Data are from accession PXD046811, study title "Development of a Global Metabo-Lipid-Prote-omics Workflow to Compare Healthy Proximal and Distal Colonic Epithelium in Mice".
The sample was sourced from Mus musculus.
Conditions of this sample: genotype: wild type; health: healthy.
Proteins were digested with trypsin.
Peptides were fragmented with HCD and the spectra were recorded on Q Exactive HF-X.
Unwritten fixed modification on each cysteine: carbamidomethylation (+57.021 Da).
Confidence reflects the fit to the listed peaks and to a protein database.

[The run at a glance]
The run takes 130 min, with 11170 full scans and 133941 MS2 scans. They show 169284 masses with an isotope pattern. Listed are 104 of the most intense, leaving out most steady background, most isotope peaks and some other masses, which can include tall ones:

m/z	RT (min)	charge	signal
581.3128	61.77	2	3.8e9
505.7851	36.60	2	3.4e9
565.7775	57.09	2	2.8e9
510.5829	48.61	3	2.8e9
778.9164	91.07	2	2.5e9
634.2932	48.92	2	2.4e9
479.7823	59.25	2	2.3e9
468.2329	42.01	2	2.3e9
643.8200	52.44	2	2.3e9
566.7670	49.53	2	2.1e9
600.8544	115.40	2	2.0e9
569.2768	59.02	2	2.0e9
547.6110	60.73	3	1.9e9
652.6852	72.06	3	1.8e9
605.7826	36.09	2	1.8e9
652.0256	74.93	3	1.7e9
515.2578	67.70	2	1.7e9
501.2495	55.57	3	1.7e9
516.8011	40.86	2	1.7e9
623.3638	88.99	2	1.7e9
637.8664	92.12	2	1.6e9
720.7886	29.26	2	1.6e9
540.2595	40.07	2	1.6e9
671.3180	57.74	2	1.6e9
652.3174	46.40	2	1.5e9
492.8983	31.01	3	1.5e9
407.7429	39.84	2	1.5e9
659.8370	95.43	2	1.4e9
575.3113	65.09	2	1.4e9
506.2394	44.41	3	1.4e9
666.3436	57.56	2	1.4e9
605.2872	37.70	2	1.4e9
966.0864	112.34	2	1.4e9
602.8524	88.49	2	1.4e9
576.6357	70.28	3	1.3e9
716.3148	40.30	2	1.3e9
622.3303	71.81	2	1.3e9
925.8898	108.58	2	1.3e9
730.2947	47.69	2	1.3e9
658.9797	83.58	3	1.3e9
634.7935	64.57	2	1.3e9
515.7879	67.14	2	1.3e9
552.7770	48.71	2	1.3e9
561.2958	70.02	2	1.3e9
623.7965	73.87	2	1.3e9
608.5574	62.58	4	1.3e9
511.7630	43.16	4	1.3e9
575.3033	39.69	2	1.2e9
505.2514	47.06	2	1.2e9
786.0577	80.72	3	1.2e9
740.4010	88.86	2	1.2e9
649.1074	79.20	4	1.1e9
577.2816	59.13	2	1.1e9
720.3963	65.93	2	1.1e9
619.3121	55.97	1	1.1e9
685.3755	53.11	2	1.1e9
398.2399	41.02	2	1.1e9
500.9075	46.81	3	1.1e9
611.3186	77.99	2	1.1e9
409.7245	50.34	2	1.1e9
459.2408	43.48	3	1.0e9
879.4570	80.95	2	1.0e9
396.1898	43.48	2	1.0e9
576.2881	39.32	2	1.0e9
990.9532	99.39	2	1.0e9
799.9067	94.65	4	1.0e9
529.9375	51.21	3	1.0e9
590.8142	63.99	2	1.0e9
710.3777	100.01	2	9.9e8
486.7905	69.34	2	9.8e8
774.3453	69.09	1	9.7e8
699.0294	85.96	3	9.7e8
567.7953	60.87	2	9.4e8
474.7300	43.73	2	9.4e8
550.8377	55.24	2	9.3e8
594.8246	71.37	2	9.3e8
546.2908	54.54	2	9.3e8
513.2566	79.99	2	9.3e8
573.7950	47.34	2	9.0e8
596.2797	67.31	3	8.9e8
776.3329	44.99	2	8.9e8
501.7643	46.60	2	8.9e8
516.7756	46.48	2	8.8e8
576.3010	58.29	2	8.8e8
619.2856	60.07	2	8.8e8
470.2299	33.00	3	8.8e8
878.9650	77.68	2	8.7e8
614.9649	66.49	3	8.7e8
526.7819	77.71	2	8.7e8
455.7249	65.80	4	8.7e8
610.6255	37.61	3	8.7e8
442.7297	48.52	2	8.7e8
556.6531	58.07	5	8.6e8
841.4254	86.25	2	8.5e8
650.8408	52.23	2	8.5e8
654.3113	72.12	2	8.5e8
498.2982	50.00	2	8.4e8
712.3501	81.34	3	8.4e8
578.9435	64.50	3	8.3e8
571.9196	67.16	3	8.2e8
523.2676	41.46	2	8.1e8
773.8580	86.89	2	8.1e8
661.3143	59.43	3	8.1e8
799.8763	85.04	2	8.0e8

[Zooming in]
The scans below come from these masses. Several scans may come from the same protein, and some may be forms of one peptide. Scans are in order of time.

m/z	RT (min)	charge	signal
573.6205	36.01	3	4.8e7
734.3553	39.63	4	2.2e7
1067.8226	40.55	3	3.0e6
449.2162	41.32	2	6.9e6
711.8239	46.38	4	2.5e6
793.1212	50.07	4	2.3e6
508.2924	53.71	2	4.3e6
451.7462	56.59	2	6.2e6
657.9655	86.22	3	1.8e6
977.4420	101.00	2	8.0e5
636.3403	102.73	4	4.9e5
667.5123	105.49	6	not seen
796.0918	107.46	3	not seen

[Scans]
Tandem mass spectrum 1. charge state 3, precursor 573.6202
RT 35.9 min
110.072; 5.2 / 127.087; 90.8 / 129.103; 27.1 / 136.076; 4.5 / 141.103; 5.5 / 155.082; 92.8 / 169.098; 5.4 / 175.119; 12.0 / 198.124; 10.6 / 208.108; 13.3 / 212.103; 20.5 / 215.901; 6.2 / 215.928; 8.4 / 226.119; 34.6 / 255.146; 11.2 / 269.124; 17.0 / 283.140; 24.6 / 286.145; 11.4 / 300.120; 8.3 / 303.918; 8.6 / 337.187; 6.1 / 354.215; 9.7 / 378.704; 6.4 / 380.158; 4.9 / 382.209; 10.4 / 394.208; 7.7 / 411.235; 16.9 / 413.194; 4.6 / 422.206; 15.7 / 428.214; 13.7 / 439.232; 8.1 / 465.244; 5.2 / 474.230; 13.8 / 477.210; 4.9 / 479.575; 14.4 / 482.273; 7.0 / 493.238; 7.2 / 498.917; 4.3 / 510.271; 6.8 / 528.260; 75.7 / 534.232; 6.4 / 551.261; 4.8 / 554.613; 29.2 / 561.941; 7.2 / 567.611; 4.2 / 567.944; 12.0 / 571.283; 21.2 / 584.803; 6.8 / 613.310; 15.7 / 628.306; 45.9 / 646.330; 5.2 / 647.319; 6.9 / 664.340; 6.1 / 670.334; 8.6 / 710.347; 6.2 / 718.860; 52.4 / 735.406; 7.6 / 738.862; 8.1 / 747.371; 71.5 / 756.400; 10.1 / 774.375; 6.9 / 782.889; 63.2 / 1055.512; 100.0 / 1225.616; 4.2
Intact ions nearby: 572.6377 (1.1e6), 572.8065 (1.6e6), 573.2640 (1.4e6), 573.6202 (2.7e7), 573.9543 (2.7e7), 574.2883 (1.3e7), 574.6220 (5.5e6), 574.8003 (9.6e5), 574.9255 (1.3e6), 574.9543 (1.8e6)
Hits: {"GPAGPNGIP(ox)GEKGPP(ox)GER": "moderate"}
Marked peaks: [(1055.512, "y10"), (155.082, "b2"), (127.087, "a2"), (528.260, "y10++"), (747.371, "y15++"), (782.889, "y16++"), (718.860, "y14++"), (628.306, "y6"), (226.119, "b3"), (554.613, "y17+++"), (283.140, "b4"), (571.283, "y5"), (212.103, "PN internal"), (269.124, "GPN internal"), (613.310, "y12++"), (474.230, "y4"), (428.214, "P(ox)GEK internal"), (208.108, "b3-H2O"), (175.119, "y1"), (567.944, "p-NH3+++"), (286.145, "y5++"), (255.146, "a4"), (198.124, "a3"), (382.209, "PNGI internal"), (756.400, "y7"), (670.334, "y13++"), (300.120, "P(ox)GE internal"), (738.862, "y15-NH3++"), (774.375, "y16-NH3++"), (647.319, "b8-NH3"), (584.803, "y11++"), (534.232, "b7-NH3"), (378.704, "y7++"), (710.347, "y14-NH3++"), (664.340, "b8"), (141.103, "PA-CO internal"), (169.098, "PA internal"), (646.330, "b8-H2O"), (477.210, "b6-NH3"), (551.261, "b7"), (567.611, "p-H2O+++"), (1225.616, "y12")]

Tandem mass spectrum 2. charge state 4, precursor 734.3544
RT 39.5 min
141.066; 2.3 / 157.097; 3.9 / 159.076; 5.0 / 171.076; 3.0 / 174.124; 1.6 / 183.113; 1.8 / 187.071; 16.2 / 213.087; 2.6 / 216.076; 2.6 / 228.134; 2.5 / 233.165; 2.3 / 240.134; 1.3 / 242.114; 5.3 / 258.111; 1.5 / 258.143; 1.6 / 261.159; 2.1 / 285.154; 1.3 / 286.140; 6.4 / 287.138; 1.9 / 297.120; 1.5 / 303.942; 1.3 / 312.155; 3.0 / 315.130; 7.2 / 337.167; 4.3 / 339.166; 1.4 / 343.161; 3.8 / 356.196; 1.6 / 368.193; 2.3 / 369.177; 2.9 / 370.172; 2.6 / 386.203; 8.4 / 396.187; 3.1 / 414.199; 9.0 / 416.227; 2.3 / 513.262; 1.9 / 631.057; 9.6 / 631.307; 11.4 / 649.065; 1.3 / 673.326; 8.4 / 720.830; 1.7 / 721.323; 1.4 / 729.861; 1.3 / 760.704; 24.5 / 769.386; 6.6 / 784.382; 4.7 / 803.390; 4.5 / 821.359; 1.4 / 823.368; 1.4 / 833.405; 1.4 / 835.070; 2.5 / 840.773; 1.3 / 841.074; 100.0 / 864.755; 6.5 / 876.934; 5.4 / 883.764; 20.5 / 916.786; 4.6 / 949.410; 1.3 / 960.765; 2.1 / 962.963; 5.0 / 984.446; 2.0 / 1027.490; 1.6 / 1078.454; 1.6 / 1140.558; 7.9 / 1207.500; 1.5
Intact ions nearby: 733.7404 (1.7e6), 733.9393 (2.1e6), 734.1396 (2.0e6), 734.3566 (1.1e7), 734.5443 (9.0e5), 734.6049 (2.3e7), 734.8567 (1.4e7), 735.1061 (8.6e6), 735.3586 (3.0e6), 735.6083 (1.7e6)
Hits: {"GEVGAP(ox)GAP(ox)GGKGDSGAP(ox)GERGPP(ox)GTAGIP(ox)GAR": "very weak"}
Marked peaks: [(841.074, "y28+++"), (760.704, "y25+++"), (883.764, "y30+++"), (187.071, "b2"), (414.199, "b5"), (386.203, "a5"), (1140.558, "y25++"), (769.386, "y16++"), (864.755, "y29+++"), (286.140, "b3"), (876.934, "y19++"), (242.114, "GAP(ox) internal"), (159.076, "a2"), (962.963, "y21++"), (784.382, "y26+++"), (916.786, "y31+++"), (803.390, "y27+++"), (157.097, "VG internal"), (343.161, "b4"), (396.187, "b5-H2O"), (171.076, "P(ox)G internal"), (369.177, "PP(ox)GT internal"), (228.134, "VGA internal"), (416.227, "y4"), (513.262, "y16+++"), (356.196, "P(ox)GGK internal"), (258.143, "a3"), (729.861, "p-H2O++++"), (285.154, "y6-NH3++")]

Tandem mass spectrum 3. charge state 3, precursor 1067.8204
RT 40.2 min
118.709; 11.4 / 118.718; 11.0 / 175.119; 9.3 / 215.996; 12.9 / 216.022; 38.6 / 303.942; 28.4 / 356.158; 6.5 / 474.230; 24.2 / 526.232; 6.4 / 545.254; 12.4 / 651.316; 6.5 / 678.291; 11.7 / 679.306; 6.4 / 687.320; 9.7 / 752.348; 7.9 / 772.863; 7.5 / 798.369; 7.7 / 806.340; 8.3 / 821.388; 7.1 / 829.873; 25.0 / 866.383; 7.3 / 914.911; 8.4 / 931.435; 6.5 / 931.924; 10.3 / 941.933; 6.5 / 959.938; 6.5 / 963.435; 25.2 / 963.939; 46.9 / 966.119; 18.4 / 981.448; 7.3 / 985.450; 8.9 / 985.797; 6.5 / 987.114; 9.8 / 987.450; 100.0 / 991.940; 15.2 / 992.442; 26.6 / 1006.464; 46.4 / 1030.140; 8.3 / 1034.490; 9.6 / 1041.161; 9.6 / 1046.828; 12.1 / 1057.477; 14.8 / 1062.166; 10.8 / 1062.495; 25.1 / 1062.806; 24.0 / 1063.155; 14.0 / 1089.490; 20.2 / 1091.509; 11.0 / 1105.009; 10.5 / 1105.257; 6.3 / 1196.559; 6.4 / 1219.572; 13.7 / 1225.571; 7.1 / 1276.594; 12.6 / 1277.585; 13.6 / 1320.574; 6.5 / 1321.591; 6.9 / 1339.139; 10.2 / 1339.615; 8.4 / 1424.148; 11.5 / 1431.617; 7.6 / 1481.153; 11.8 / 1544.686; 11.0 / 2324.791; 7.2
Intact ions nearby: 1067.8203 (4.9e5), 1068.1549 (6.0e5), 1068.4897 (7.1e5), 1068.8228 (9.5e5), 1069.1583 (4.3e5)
Hits: {"GGAGP(ox)P(ox)GPEGGKGPAGPP(ox)GPP(ox)GASGSP(ox)GLQGM(ox)P(ox)GER": "very weak"}
Marked peaks: [(963.939, "y20++ isotope"), (992.442, "y21++ isotope"), (963.435, "y20++"), (1062.495, "p-NH3+++ isotope"), (829.873, "y17++"), (474.230, "y4"), (1089.490, "y10"), (991.940, "y21++"), (1219.572, "b15"), (1276.594, "b16"), (545.254, "y10++"), (678.291, "y6"), (1544.686, "y16-NH3"), (1062.166, "p-NH3+++"), (1105.009, "b27-NH3++"), (687.320, "b17++"), (175.119, "y1"), (914.911, "y19++"), (806.340, "y7"), (1431.617, "y15-NH3"), (1225.571, "y27++"), (931.435, "y20-CH4SO++"), (356.158, "b5"), (1320.574, "y13"), (526.232, "b7")]

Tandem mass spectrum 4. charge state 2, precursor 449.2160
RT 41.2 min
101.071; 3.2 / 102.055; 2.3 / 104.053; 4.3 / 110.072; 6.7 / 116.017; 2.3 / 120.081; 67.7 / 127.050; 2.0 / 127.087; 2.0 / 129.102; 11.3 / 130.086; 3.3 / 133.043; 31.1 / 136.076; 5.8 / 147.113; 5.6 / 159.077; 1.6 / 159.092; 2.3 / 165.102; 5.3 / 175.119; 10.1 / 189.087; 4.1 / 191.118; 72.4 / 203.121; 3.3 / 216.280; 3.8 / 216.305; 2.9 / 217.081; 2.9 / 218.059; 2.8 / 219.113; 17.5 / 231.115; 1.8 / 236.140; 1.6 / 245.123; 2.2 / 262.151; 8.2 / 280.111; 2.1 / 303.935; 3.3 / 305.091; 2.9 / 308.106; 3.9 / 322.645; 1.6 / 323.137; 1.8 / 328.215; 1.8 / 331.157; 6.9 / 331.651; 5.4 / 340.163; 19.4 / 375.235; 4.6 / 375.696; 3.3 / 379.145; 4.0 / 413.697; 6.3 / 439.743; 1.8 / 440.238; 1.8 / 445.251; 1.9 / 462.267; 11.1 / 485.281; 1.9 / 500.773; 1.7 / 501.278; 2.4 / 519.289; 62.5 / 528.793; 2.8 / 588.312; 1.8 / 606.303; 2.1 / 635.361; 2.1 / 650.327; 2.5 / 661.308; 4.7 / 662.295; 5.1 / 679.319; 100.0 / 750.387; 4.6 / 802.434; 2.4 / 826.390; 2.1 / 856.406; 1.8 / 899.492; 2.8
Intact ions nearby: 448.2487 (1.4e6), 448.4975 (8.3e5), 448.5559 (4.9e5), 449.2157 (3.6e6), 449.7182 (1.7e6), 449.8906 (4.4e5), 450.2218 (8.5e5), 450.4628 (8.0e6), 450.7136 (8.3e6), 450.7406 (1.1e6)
Hits: {"AFCGSLSR": "very strong"}
Marked peaks: [(679.319, "y6"), (191.118, "a2"), (120.081, "imm. F"), (519.289, "y5"), (133.043, "imm. C(cam)"), (340.163, "y6++"), (219.113, "b2"), (462.267, "y4"), (175.119, "y1"), (262.151, "y2"), (331.157, "y6-H2O++"), (413.697, "y7++"), (331.651, "y6-NH3++"), (662.295, "y6-NH3"), (661.308, "y6-H2O"), (375.235, "y3"), (379.145, "b3"), (308.106, "FC internal"), (305.091, "CGS internal"), (218.059, "CG internal"), (501.278, "y5-H2O"), (245.123, "y2-NH3"), (280.111, "FC-CO internal"), (826.390, "y7")]

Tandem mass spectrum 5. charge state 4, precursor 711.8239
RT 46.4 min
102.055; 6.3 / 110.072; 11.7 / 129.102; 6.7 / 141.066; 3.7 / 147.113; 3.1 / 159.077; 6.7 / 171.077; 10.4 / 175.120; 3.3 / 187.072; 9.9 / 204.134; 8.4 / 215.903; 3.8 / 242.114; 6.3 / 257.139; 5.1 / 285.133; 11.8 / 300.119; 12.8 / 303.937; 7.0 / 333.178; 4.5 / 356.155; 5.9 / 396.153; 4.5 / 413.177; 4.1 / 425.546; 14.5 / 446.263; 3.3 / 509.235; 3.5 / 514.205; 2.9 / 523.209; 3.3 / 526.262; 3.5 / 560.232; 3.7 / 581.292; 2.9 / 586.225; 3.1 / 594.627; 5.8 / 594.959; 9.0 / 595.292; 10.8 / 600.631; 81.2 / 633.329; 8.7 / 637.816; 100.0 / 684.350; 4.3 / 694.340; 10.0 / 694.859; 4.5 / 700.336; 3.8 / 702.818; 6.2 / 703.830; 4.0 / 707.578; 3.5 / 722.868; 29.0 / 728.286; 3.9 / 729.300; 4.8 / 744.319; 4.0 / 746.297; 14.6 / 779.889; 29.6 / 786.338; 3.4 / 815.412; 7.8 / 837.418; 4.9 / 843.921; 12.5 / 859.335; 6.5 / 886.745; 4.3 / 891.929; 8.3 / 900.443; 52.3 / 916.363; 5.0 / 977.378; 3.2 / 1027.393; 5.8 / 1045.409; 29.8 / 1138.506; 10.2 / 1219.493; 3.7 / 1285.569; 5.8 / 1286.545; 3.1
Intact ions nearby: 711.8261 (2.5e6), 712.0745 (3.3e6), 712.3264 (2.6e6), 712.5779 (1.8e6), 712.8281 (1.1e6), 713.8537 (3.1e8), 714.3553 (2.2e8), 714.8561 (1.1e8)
Hits: {"GEDGKDGSP(ox)GEP(ox)GANGLP(ox)GAAGERGPSGFR": "weak"}
Marked peaks: [(637.816, "y13++"), (600.631, "y19+++"), (900.443, "y19++"), (1045.409, "b11"), (779.889, "y16++"), (722.868, "y15++"), (746.297, "b8"), (425.546, "y13+++"), (300.119, "P(ox)GE internal"), (843.921, "y18++"), (171.077, "P(ox)G internal"), (187.072, "b2"), (891.929, "y19-NH3++"), (815.412, "y17++"), (159.077, "a2"), (102.055, "imm. E"), (242.114, "P(ox)GA internal"), (356.155, "P(ox)GAN internal"), (1027.393, "b11-H2O"), (916.363, "b10"), (729.300, "b16++"), (886.745, "y28+++"), (413.177, "P(ox)GANG internal"), (728.286, "b8-H2O"), (700.336, "y22+++"), (526.262, "P(ox)GANGL internal"), (523.209, "b11++"), (175.120, "y1"), (581.292, "y12++"), (514.205, "b11-H2O++")]

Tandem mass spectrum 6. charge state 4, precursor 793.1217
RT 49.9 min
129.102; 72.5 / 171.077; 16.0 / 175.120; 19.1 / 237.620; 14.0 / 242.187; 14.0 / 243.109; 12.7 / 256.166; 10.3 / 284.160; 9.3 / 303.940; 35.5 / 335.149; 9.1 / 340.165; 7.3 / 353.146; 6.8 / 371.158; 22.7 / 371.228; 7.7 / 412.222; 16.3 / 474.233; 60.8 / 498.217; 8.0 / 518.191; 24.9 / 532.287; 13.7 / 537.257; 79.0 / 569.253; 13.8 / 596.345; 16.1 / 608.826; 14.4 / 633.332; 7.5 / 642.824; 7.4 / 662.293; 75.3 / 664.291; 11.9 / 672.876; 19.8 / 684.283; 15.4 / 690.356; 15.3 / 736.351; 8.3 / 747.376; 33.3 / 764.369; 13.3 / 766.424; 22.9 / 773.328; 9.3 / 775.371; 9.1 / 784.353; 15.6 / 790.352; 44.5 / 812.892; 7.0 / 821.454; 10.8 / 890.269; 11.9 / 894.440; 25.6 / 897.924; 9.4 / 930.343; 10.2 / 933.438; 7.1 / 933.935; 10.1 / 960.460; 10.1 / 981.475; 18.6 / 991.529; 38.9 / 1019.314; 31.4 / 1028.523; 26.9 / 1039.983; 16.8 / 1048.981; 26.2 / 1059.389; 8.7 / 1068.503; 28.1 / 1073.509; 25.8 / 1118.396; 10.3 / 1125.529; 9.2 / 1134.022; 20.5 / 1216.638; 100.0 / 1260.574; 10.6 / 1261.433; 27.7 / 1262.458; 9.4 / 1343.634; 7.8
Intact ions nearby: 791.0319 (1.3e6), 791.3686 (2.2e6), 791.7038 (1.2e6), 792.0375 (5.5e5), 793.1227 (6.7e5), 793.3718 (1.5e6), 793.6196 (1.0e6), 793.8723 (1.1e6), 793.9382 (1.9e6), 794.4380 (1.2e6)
Hits: {"GGAGPP(ox)GPEGGKGPAGPP(ox)GPP(ox)GASGSP(ox)GLQGMP(ox)GER": "very weak"}
Marked peaks: [(537.257, "y10++"), (662.293, "y6"), (474.233, "y4"), (790.352, "y7"), (1048.981, "b26++"), (1073.509, "y10"), (1134.022, "b28++"), (175.120, "y1"), (1039.983, "b26-H2O++"), (412.222, "P(ox)GLQ internal"), (237.620, "y4++"), (764.369, "b19++"), (243.109, "b4"), (933.935, "b23++ isotope"), (960.460, "y9"), (897.924, "b22++"), (284.160, "P(ox)GL internal"), (773.328, "y7-NH3"), (340.165, "b5"), (933.438, "b23++"), (812.892, "b20++")]

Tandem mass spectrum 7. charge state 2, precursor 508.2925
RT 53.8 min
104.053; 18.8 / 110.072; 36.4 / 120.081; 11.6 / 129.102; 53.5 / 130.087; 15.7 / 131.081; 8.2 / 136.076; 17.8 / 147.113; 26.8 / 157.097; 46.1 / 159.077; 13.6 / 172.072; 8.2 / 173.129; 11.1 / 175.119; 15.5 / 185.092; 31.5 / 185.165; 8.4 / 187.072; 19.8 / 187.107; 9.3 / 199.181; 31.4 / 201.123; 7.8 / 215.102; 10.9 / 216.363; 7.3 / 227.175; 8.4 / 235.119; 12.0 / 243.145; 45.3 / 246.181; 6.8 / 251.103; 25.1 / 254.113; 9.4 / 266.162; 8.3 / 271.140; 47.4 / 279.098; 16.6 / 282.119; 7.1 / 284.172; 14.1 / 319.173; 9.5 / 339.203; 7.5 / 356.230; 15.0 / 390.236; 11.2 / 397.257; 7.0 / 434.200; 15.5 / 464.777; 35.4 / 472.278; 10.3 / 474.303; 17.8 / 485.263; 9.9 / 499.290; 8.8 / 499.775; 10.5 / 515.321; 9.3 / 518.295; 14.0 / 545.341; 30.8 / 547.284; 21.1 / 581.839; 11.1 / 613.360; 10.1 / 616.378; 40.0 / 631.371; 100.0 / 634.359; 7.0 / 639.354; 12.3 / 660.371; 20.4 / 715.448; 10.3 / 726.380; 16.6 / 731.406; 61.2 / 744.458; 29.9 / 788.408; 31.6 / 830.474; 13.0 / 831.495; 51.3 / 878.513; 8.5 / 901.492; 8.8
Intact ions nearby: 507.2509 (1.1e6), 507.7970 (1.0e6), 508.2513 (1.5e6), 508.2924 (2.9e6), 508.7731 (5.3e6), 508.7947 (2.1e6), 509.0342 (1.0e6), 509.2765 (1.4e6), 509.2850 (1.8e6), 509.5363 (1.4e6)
Hits: {"SPSLLQSGVK": "very strong"}
Marked peaks: [(631.371, "y6"), (129.102, "y1-H2O"), (831.495, "y8"), (157.097, "a2"), (464.777, "y9++"), (185.092, "b2"), (744.458, "y7"), (147.113, "y1"), (130.087, "y1-NH3"), (518.295, "y5"), (390.236, "y4"), (499.775, "p-NH3++"), (613.360, "y6-H2O"), (254.113, "b3-H2O"), (499.290, "p-H2O++"), (246.181, "y2")]

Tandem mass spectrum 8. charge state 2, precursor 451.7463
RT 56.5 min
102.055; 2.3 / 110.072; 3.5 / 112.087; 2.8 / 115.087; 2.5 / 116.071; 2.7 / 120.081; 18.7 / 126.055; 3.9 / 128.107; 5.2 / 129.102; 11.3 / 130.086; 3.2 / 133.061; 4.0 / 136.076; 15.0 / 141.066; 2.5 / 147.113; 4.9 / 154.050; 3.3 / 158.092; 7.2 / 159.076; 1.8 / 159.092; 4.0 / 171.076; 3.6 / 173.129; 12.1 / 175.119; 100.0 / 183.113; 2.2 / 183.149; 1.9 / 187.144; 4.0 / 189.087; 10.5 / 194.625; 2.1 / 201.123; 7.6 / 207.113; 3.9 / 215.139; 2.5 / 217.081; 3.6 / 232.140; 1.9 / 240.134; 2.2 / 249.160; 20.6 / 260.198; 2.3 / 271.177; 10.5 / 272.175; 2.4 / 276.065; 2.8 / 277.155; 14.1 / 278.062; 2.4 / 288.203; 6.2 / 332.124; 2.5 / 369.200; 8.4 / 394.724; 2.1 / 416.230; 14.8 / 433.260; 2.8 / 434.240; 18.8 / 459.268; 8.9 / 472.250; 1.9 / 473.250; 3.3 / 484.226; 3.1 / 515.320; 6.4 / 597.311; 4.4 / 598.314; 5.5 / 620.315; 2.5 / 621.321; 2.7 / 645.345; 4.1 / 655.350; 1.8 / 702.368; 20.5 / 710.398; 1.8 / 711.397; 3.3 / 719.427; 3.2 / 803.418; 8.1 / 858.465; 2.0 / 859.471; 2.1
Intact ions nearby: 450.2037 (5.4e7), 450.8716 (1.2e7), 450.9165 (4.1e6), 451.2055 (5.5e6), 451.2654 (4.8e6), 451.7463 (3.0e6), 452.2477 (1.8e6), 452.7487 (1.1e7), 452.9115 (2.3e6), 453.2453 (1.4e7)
Hits: {"VTGWGNLR": "very strong"}
Marked peaks: [(175.119, "y1"), (702.368, "y6"), (173.129, "a2"), (271.177, "y2-NH3"), (459.268, "y4"), (803.418, "y7"), (201.123, "b2"), (158.092, "y1-NH3"), (288.203, "y2"), (645.345, "y5"), (159.092, "imm. W"), (112.087, "imm. R-NH3"), (141.066, "TG-H2O internal"), (183.113, "b2-H2O"), (240.134, "b3-H2O"), (159.076, "TG internal")]
Probable co-eluting peptide: SEDCFILDHGR, charge 3, m/z 450.20; its peaks: b2 217.081, y2 232.140, y3 369.200, y4 484.226, y5 597.311, y6 710.398

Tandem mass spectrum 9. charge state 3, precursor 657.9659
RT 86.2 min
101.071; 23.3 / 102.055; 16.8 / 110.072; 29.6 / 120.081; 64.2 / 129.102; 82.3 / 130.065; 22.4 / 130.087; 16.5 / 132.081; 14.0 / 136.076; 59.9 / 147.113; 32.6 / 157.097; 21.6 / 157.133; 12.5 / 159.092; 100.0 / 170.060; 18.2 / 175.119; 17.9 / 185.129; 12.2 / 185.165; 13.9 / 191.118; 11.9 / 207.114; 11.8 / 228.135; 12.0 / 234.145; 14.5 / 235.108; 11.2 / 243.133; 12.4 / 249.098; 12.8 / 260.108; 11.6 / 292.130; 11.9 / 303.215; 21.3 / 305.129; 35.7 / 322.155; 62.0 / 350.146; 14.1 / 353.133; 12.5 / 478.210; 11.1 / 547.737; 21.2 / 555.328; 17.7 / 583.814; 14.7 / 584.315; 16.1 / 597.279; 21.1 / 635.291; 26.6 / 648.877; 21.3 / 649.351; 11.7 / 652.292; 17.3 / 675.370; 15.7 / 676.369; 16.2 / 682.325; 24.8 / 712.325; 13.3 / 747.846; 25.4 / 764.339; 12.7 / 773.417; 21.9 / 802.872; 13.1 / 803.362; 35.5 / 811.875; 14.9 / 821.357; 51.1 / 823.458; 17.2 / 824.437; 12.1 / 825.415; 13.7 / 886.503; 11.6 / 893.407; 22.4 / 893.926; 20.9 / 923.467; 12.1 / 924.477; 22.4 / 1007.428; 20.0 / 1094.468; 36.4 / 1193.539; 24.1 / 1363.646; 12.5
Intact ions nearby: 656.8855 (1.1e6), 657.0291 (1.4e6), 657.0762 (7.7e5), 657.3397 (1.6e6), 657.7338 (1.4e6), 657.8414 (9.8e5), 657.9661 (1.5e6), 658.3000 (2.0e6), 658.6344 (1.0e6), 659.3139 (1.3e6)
Hits: {"WYQMGIVSWGEGCDRK": "very strong"}
Marked peaks: [(159.092, "imm. W"), (129.102, "y1-H2O"), (322.155, "a2"), (136.076, "imm. Y"), (821.357, "y7"), (1094.468, "y9"), (147.113, "y1"), (635.291, "y5"), (747.846, "y13++"), (682.325, "y12++"), (1193.539, "y10"), (101.071, "imm. Q"), (893.407, "y15++"), (303.215, "y2"), (547.737, "y9++"), (1007.428, "y8"), (652.292, "p-NH3+++"), (102.055, "imm. E"), (130.087, "y1-NH3"), (811.875, "y14++"), (350.146, "b2"), (802.872, "y14-H2O++"), (764.339, "y6"), (1363.646, "y12"), (292.130, "YQ internal"), (260.108, "QM internal"), (478.210, "b3")]

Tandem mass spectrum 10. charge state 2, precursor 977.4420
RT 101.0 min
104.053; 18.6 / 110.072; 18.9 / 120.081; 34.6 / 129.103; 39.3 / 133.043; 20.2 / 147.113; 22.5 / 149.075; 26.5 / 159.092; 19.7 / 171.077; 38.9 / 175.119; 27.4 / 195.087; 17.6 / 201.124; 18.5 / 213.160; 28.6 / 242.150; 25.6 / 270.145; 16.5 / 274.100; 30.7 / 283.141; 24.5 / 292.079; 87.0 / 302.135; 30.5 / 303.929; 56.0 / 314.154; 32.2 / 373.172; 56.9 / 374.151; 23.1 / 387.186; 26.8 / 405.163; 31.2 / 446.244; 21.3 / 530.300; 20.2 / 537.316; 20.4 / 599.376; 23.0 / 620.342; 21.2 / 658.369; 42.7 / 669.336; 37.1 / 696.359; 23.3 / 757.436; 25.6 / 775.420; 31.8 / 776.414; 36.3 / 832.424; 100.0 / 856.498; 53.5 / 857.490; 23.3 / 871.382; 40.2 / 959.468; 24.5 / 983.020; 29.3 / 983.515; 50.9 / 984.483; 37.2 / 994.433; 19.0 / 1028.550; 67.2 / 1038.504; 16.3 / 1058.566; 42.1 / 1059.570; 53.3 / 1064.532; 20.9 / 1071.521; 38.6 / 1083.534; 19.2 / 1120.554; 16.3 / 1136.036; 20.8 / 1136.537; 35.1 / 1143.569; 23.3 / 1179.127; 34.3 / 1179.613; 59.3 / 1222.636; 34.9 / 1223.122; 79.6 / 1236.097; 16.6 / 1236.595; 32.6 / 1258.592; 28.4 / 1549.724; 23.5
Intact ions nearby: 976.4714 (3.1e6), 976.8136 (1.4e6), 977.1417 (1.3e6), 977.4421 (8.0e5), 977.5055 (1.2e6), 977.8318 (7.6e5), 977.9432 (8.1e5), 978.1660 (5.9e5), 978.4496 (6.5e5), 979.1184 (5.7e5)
Hits: {"MCISGFDDPVPDLCSLK": "very strong"}
Marked peaks: [(832.424, "y7"), (292.079, "b2"), (1028.550, "y9"), (129.103, "y1-H2O"), (120.081, "imm. F"), (405.163, "b3"), (1258.592, "y11"), (1549.724, "y14"), (1143.569, "y10"), (147.113, "y1"), (620.342, "y5"), (133.043, "imm. C(cam)"), (104.053, "imm. M")]

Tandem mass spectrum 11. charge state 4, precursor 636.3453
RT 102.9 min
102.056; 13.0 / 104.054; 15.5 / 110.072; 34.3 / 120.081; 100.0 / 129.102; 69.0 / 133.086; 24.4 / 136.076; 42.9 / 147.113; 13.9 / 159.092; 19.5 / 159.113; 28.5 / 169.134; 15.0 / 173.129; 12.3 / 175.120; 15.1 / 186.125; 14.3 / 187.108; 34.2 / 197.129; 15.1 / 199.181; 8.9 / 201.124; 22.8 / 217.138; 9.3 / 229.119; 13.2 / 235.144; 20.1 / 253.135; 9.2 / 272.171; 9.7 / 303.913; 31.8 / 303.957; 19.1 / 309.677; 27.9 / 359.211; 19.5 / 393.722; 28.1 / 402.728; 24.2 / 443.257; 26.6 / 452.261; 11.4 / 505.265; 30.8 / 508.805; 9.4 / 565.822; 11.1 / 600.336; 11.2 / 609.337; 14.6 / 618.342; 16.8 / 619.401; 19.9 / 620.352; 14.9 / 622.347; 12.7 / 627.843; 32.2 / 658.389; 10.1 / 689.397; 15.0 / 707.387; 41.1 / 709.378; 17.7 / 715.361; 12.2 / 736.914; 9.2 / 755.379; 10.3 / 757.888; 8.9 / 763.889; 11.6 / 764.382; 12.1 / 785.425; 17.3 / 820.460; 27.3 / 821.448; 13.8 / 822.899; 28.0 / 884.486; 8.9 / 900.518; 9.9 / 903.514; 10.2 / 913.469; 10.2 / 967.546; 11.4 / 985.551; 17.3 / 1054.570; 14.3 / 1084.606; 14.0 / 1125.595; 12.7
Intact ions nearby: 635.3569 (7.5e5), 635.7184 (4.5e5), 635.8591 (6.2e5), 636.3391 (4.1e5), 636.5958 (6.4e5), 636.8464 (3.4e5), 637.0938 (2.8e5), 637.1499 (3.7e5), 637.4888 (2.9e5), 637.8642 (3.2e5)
Hits: {"RPGGHLVSVLNSAEASFLSSMVKR": "very strong"}
Marked peaks: [(120.081, "imm. F"), (707.387, "y6"), (110.072, "imm. H"), (187.108, "VS internal"), (505.265, "b5"), (159.113, "VS-CO internal"), (393.722, "b8-H2O++"), (309.677, "b6++"), (820.460, "y7"), (443.257, "b9-H2O++"), (402.728, "b8++"), (201.124, "LS internal"), (359.211, "b7++"), (709.378, "b14++"), (618.342, "b6"), (104.054, "imm. M"), (175.120, "y1"), (620.352, "y5"), (609.337, "b12++"), (1054.570, "y9"), (102.056, "imm. E"), (1125.595, "y10"), (173.129, "LS-CO internal"), (763.889, "y14++"), (967.546, "y8"), (452.261, "b9++"), (600.336, "b6-H2O"), (565.822, "b11++"), (755.379, "y14-NH3++"), (913.469, "y17++"), (903.514, "b9"), (508.805, "b10++"), (253.135, "b5++")]

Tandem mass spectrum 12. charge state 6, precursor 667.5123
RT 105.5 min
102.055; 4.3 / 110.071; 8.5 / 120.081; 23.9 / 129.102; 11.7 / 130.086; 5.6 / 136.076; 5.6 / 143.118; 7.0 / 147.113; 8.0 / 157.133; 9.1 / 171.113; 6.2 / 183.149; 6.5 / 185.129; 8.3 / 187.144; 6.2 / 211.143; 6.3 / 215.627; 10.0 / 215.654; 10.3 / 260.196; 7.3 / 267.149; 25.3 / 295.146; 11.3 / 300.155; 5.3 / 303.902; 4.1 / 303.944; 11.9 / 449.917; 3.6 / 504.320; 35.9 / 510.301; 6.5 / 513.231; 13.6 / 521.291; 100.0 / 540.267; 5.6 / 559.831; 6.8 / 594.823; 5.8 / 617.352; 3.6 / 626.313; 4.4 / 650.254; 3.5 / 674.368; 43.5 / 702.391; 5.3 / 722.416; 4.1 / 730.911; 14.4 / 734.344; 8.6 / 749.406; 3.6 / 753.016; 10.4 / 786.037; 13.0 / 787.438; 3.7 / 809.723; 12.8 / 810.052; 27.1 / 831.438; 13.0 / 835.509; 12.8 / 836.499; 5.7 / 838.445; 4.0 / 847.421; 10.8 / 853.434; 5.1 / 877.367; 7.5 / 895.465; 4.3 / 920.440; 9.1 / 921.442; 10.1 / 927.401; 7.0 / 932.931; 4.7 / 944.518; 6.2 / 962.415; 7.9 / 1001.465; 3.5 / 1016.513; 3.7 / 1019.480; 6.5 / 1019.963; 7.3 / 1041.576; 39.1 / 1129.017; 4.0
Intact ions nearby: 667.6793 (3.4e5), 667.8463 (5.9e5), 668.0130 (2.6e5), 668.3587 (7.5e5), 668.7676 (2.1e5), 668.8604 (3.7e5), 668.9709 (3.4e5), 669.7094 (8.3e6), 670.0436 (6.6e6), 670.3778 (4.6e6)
Hits: {"TIKHELLPSVNDIIAVGPTHFYATNDHYFSDPFLK": "strong"}
Marked peaks: [(674.368, "b12++"), (504.320, "y4"), (810.052, "y21+++ isotope"), (120.081, "imm. F"), (730.911, "b13++"), (513.231, "PSVND internal"), (786.037, "y20+++"), (835.509, "b7"), (809.723, "y21+++"), (129.102, "y1-H2O"), (847.421, "y22+++"), (753.016, "y19+++"), (110.071, "imm. H"), (147.113, "y1"), (260.196, "y2"), (559.831, "b10++"), (510.301, "b9++"), (187.144, "a2"), (136.076, "imm. Y"), (130.086, "y1-NH3"), (853.434, "y7"), (932.931, "y15++"), (626.313, "PSVNDI internal"), (102.055, "imm. E"), (722.416, "b6"), (1129.017, "y19++"), (787.438, "b14++"), (1016.513, "y8"), (449.917, "b12+++"), (1001.465, "y16++")]
Probable co-eluting peptide: FFPLEAWQIGK, charge 2, m/z 668.36; its peaks: b2 295.146, y6 702.391, y7 831.438, y8 944.518, y9 1041.576

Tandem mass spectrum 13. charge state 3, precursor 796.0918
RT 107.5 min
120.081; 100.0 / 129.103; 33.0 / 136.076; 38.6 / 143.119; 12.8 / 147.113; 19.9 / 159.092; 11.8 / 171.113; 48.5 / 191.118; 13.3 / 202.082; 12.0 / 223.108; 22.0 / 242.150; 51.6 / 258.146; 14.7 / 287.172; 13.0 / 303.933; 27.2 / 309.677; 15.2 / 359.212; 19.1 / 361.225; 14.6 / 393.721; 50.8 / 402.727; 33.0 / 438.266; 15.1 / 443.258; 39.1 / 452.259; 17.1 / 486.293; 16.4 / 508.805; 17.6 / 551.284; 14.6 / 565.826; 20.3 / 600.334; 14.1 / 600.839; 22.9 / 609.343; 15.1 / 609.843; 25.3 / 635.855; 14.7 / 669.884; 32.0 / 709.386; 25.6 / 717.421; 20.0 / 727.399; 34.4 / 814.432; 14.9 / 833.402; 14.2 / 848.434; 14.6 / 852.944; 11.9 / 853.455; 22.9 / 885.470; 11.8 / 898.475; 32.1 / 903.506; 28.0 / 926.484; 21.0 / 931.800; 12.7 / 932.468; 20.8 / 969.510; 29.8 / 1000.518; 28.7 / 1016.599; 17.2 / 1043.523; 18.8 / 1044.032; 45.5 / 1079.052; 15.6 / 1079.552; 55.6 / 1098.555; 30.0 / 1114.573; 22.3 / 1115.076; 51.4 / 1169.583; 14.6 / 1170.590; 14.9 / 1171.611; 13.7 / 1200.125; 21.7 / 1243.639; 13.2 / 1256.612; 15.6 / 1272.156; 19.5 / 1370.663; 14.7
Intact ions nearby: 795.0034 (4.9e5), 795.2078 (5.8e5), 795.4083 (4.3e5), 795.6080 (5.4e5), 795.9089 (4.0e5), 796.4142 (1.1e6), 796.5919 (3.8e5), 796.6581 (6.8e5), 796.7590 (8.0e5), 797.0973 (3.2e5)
Compared with scan 11, the neutral mass is about 156.10 Da lighter. The peaks in common include that scan's b7++, b8++, b9, b9++, b10++, b11++, b12++ and b14++. Moved by the same mass: scan 11's y6 to 551.284 (y5 here), y9 to 898.475 (y8 here), y10 to 969.510 (y9 here).
Hits: {"RPGGHLVSVLNSAEASFLSSMVK": "very strong"}
Marked peaks: [(120.081, "imm. F"), (393.721, "b8-H2O++"), (443.258, "b9-H2O++"), (129.103, "y1-H2O"), (402.727, "b8++"), (898.475, "y8"), (1098.555, "y10"), (969.510, "y9"), (903.506, "b9"), (709.386, "b14++"), (565.826, "b11++"), (717.421, "b7"), (147.113, "y1"), (359.212, "b7++"), (508.805, "b10++"), (1016.599, "b10"), (452.259, "b9++"), (1256.612, "y12"), (309.677, "b6++"), (609.343, "b12++"), (1170.590, "y11 isotope"), (1370.663, "y13"), (635.855, "b13-H2O++"), (1169.583, "y11"), (551.284, "y5"), (600.334, "b6-H2O"), (202.082, "NS internal"), (852.944, "b17-H2O++")]

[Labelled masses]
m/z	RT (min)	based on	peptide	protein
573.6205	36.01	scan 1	GPAGPNGIP(ox)GEKGPP(ox)GER (uncertain)	Col3a1, if the peptide is right
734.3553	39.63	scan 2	GEVGAP(ox)GAP(ox)GGKGDSGAP(ox)GERGPP(ox)GTAGIP(ox)GAR (only a guess)	Col3a1, if the peptide is right
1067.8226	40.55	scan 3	GGAGP(ox)P(ox)GPEGGKGPAGPP(ox)GPP(ox)GASGSP(ox)GLQGM(ox)P(ox)GER (only a guess)	Col3a1, if the peptide is right
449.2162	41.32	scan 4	AFCGSLSR	Reg3b
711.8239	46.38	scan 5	GEDGKDGSP(ox)GEP(ox)GANGLP(ox)GAAGERGPSGFR (only a guess)	Col3a1, if the peptide is right
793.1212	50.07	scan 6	GGAGPP(ox)GPEGGKGPAGPP(ox)GPP(ox)GASGSP(ox)GLQGMP(ox)GER (only a guess)	Col3a1, if the peptide is right
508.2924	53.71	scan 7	SPSLLQSGVK	Mybbp1a
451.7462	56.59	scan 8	VTGWGNLR	F2
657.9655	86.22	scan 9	WYQMGIVSWGEGCDRK	F2
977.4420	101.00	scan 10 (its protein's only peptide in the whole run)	MCISGFDDPVPDLCSLK	Tsen54 (rests on one peptide)
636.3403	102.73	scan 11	RPGGHLVSVLNSAEASFLSSMVKR	Reg3b
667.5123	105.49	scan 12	TIKHELLPSVNDIIAVGPTHFYATNDHYFSDPFLK	Pon2
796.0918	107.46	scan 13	RPGGHLVSVLNSAEASFLSSMVK	Reg3b

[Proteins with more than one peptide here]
- Scans 4, 11 and 13: 3 peptides of Regenerating islet-derived protein 3-beta (Reg3b, P35230). These scans cover residues 71-94 and 144-151 of its 175 residues.
- Scans 8 and 9: 2 peptides of Prothrombin (F2, P19221). These scans cover residues 498-505 and 579-594 of its 618 residues.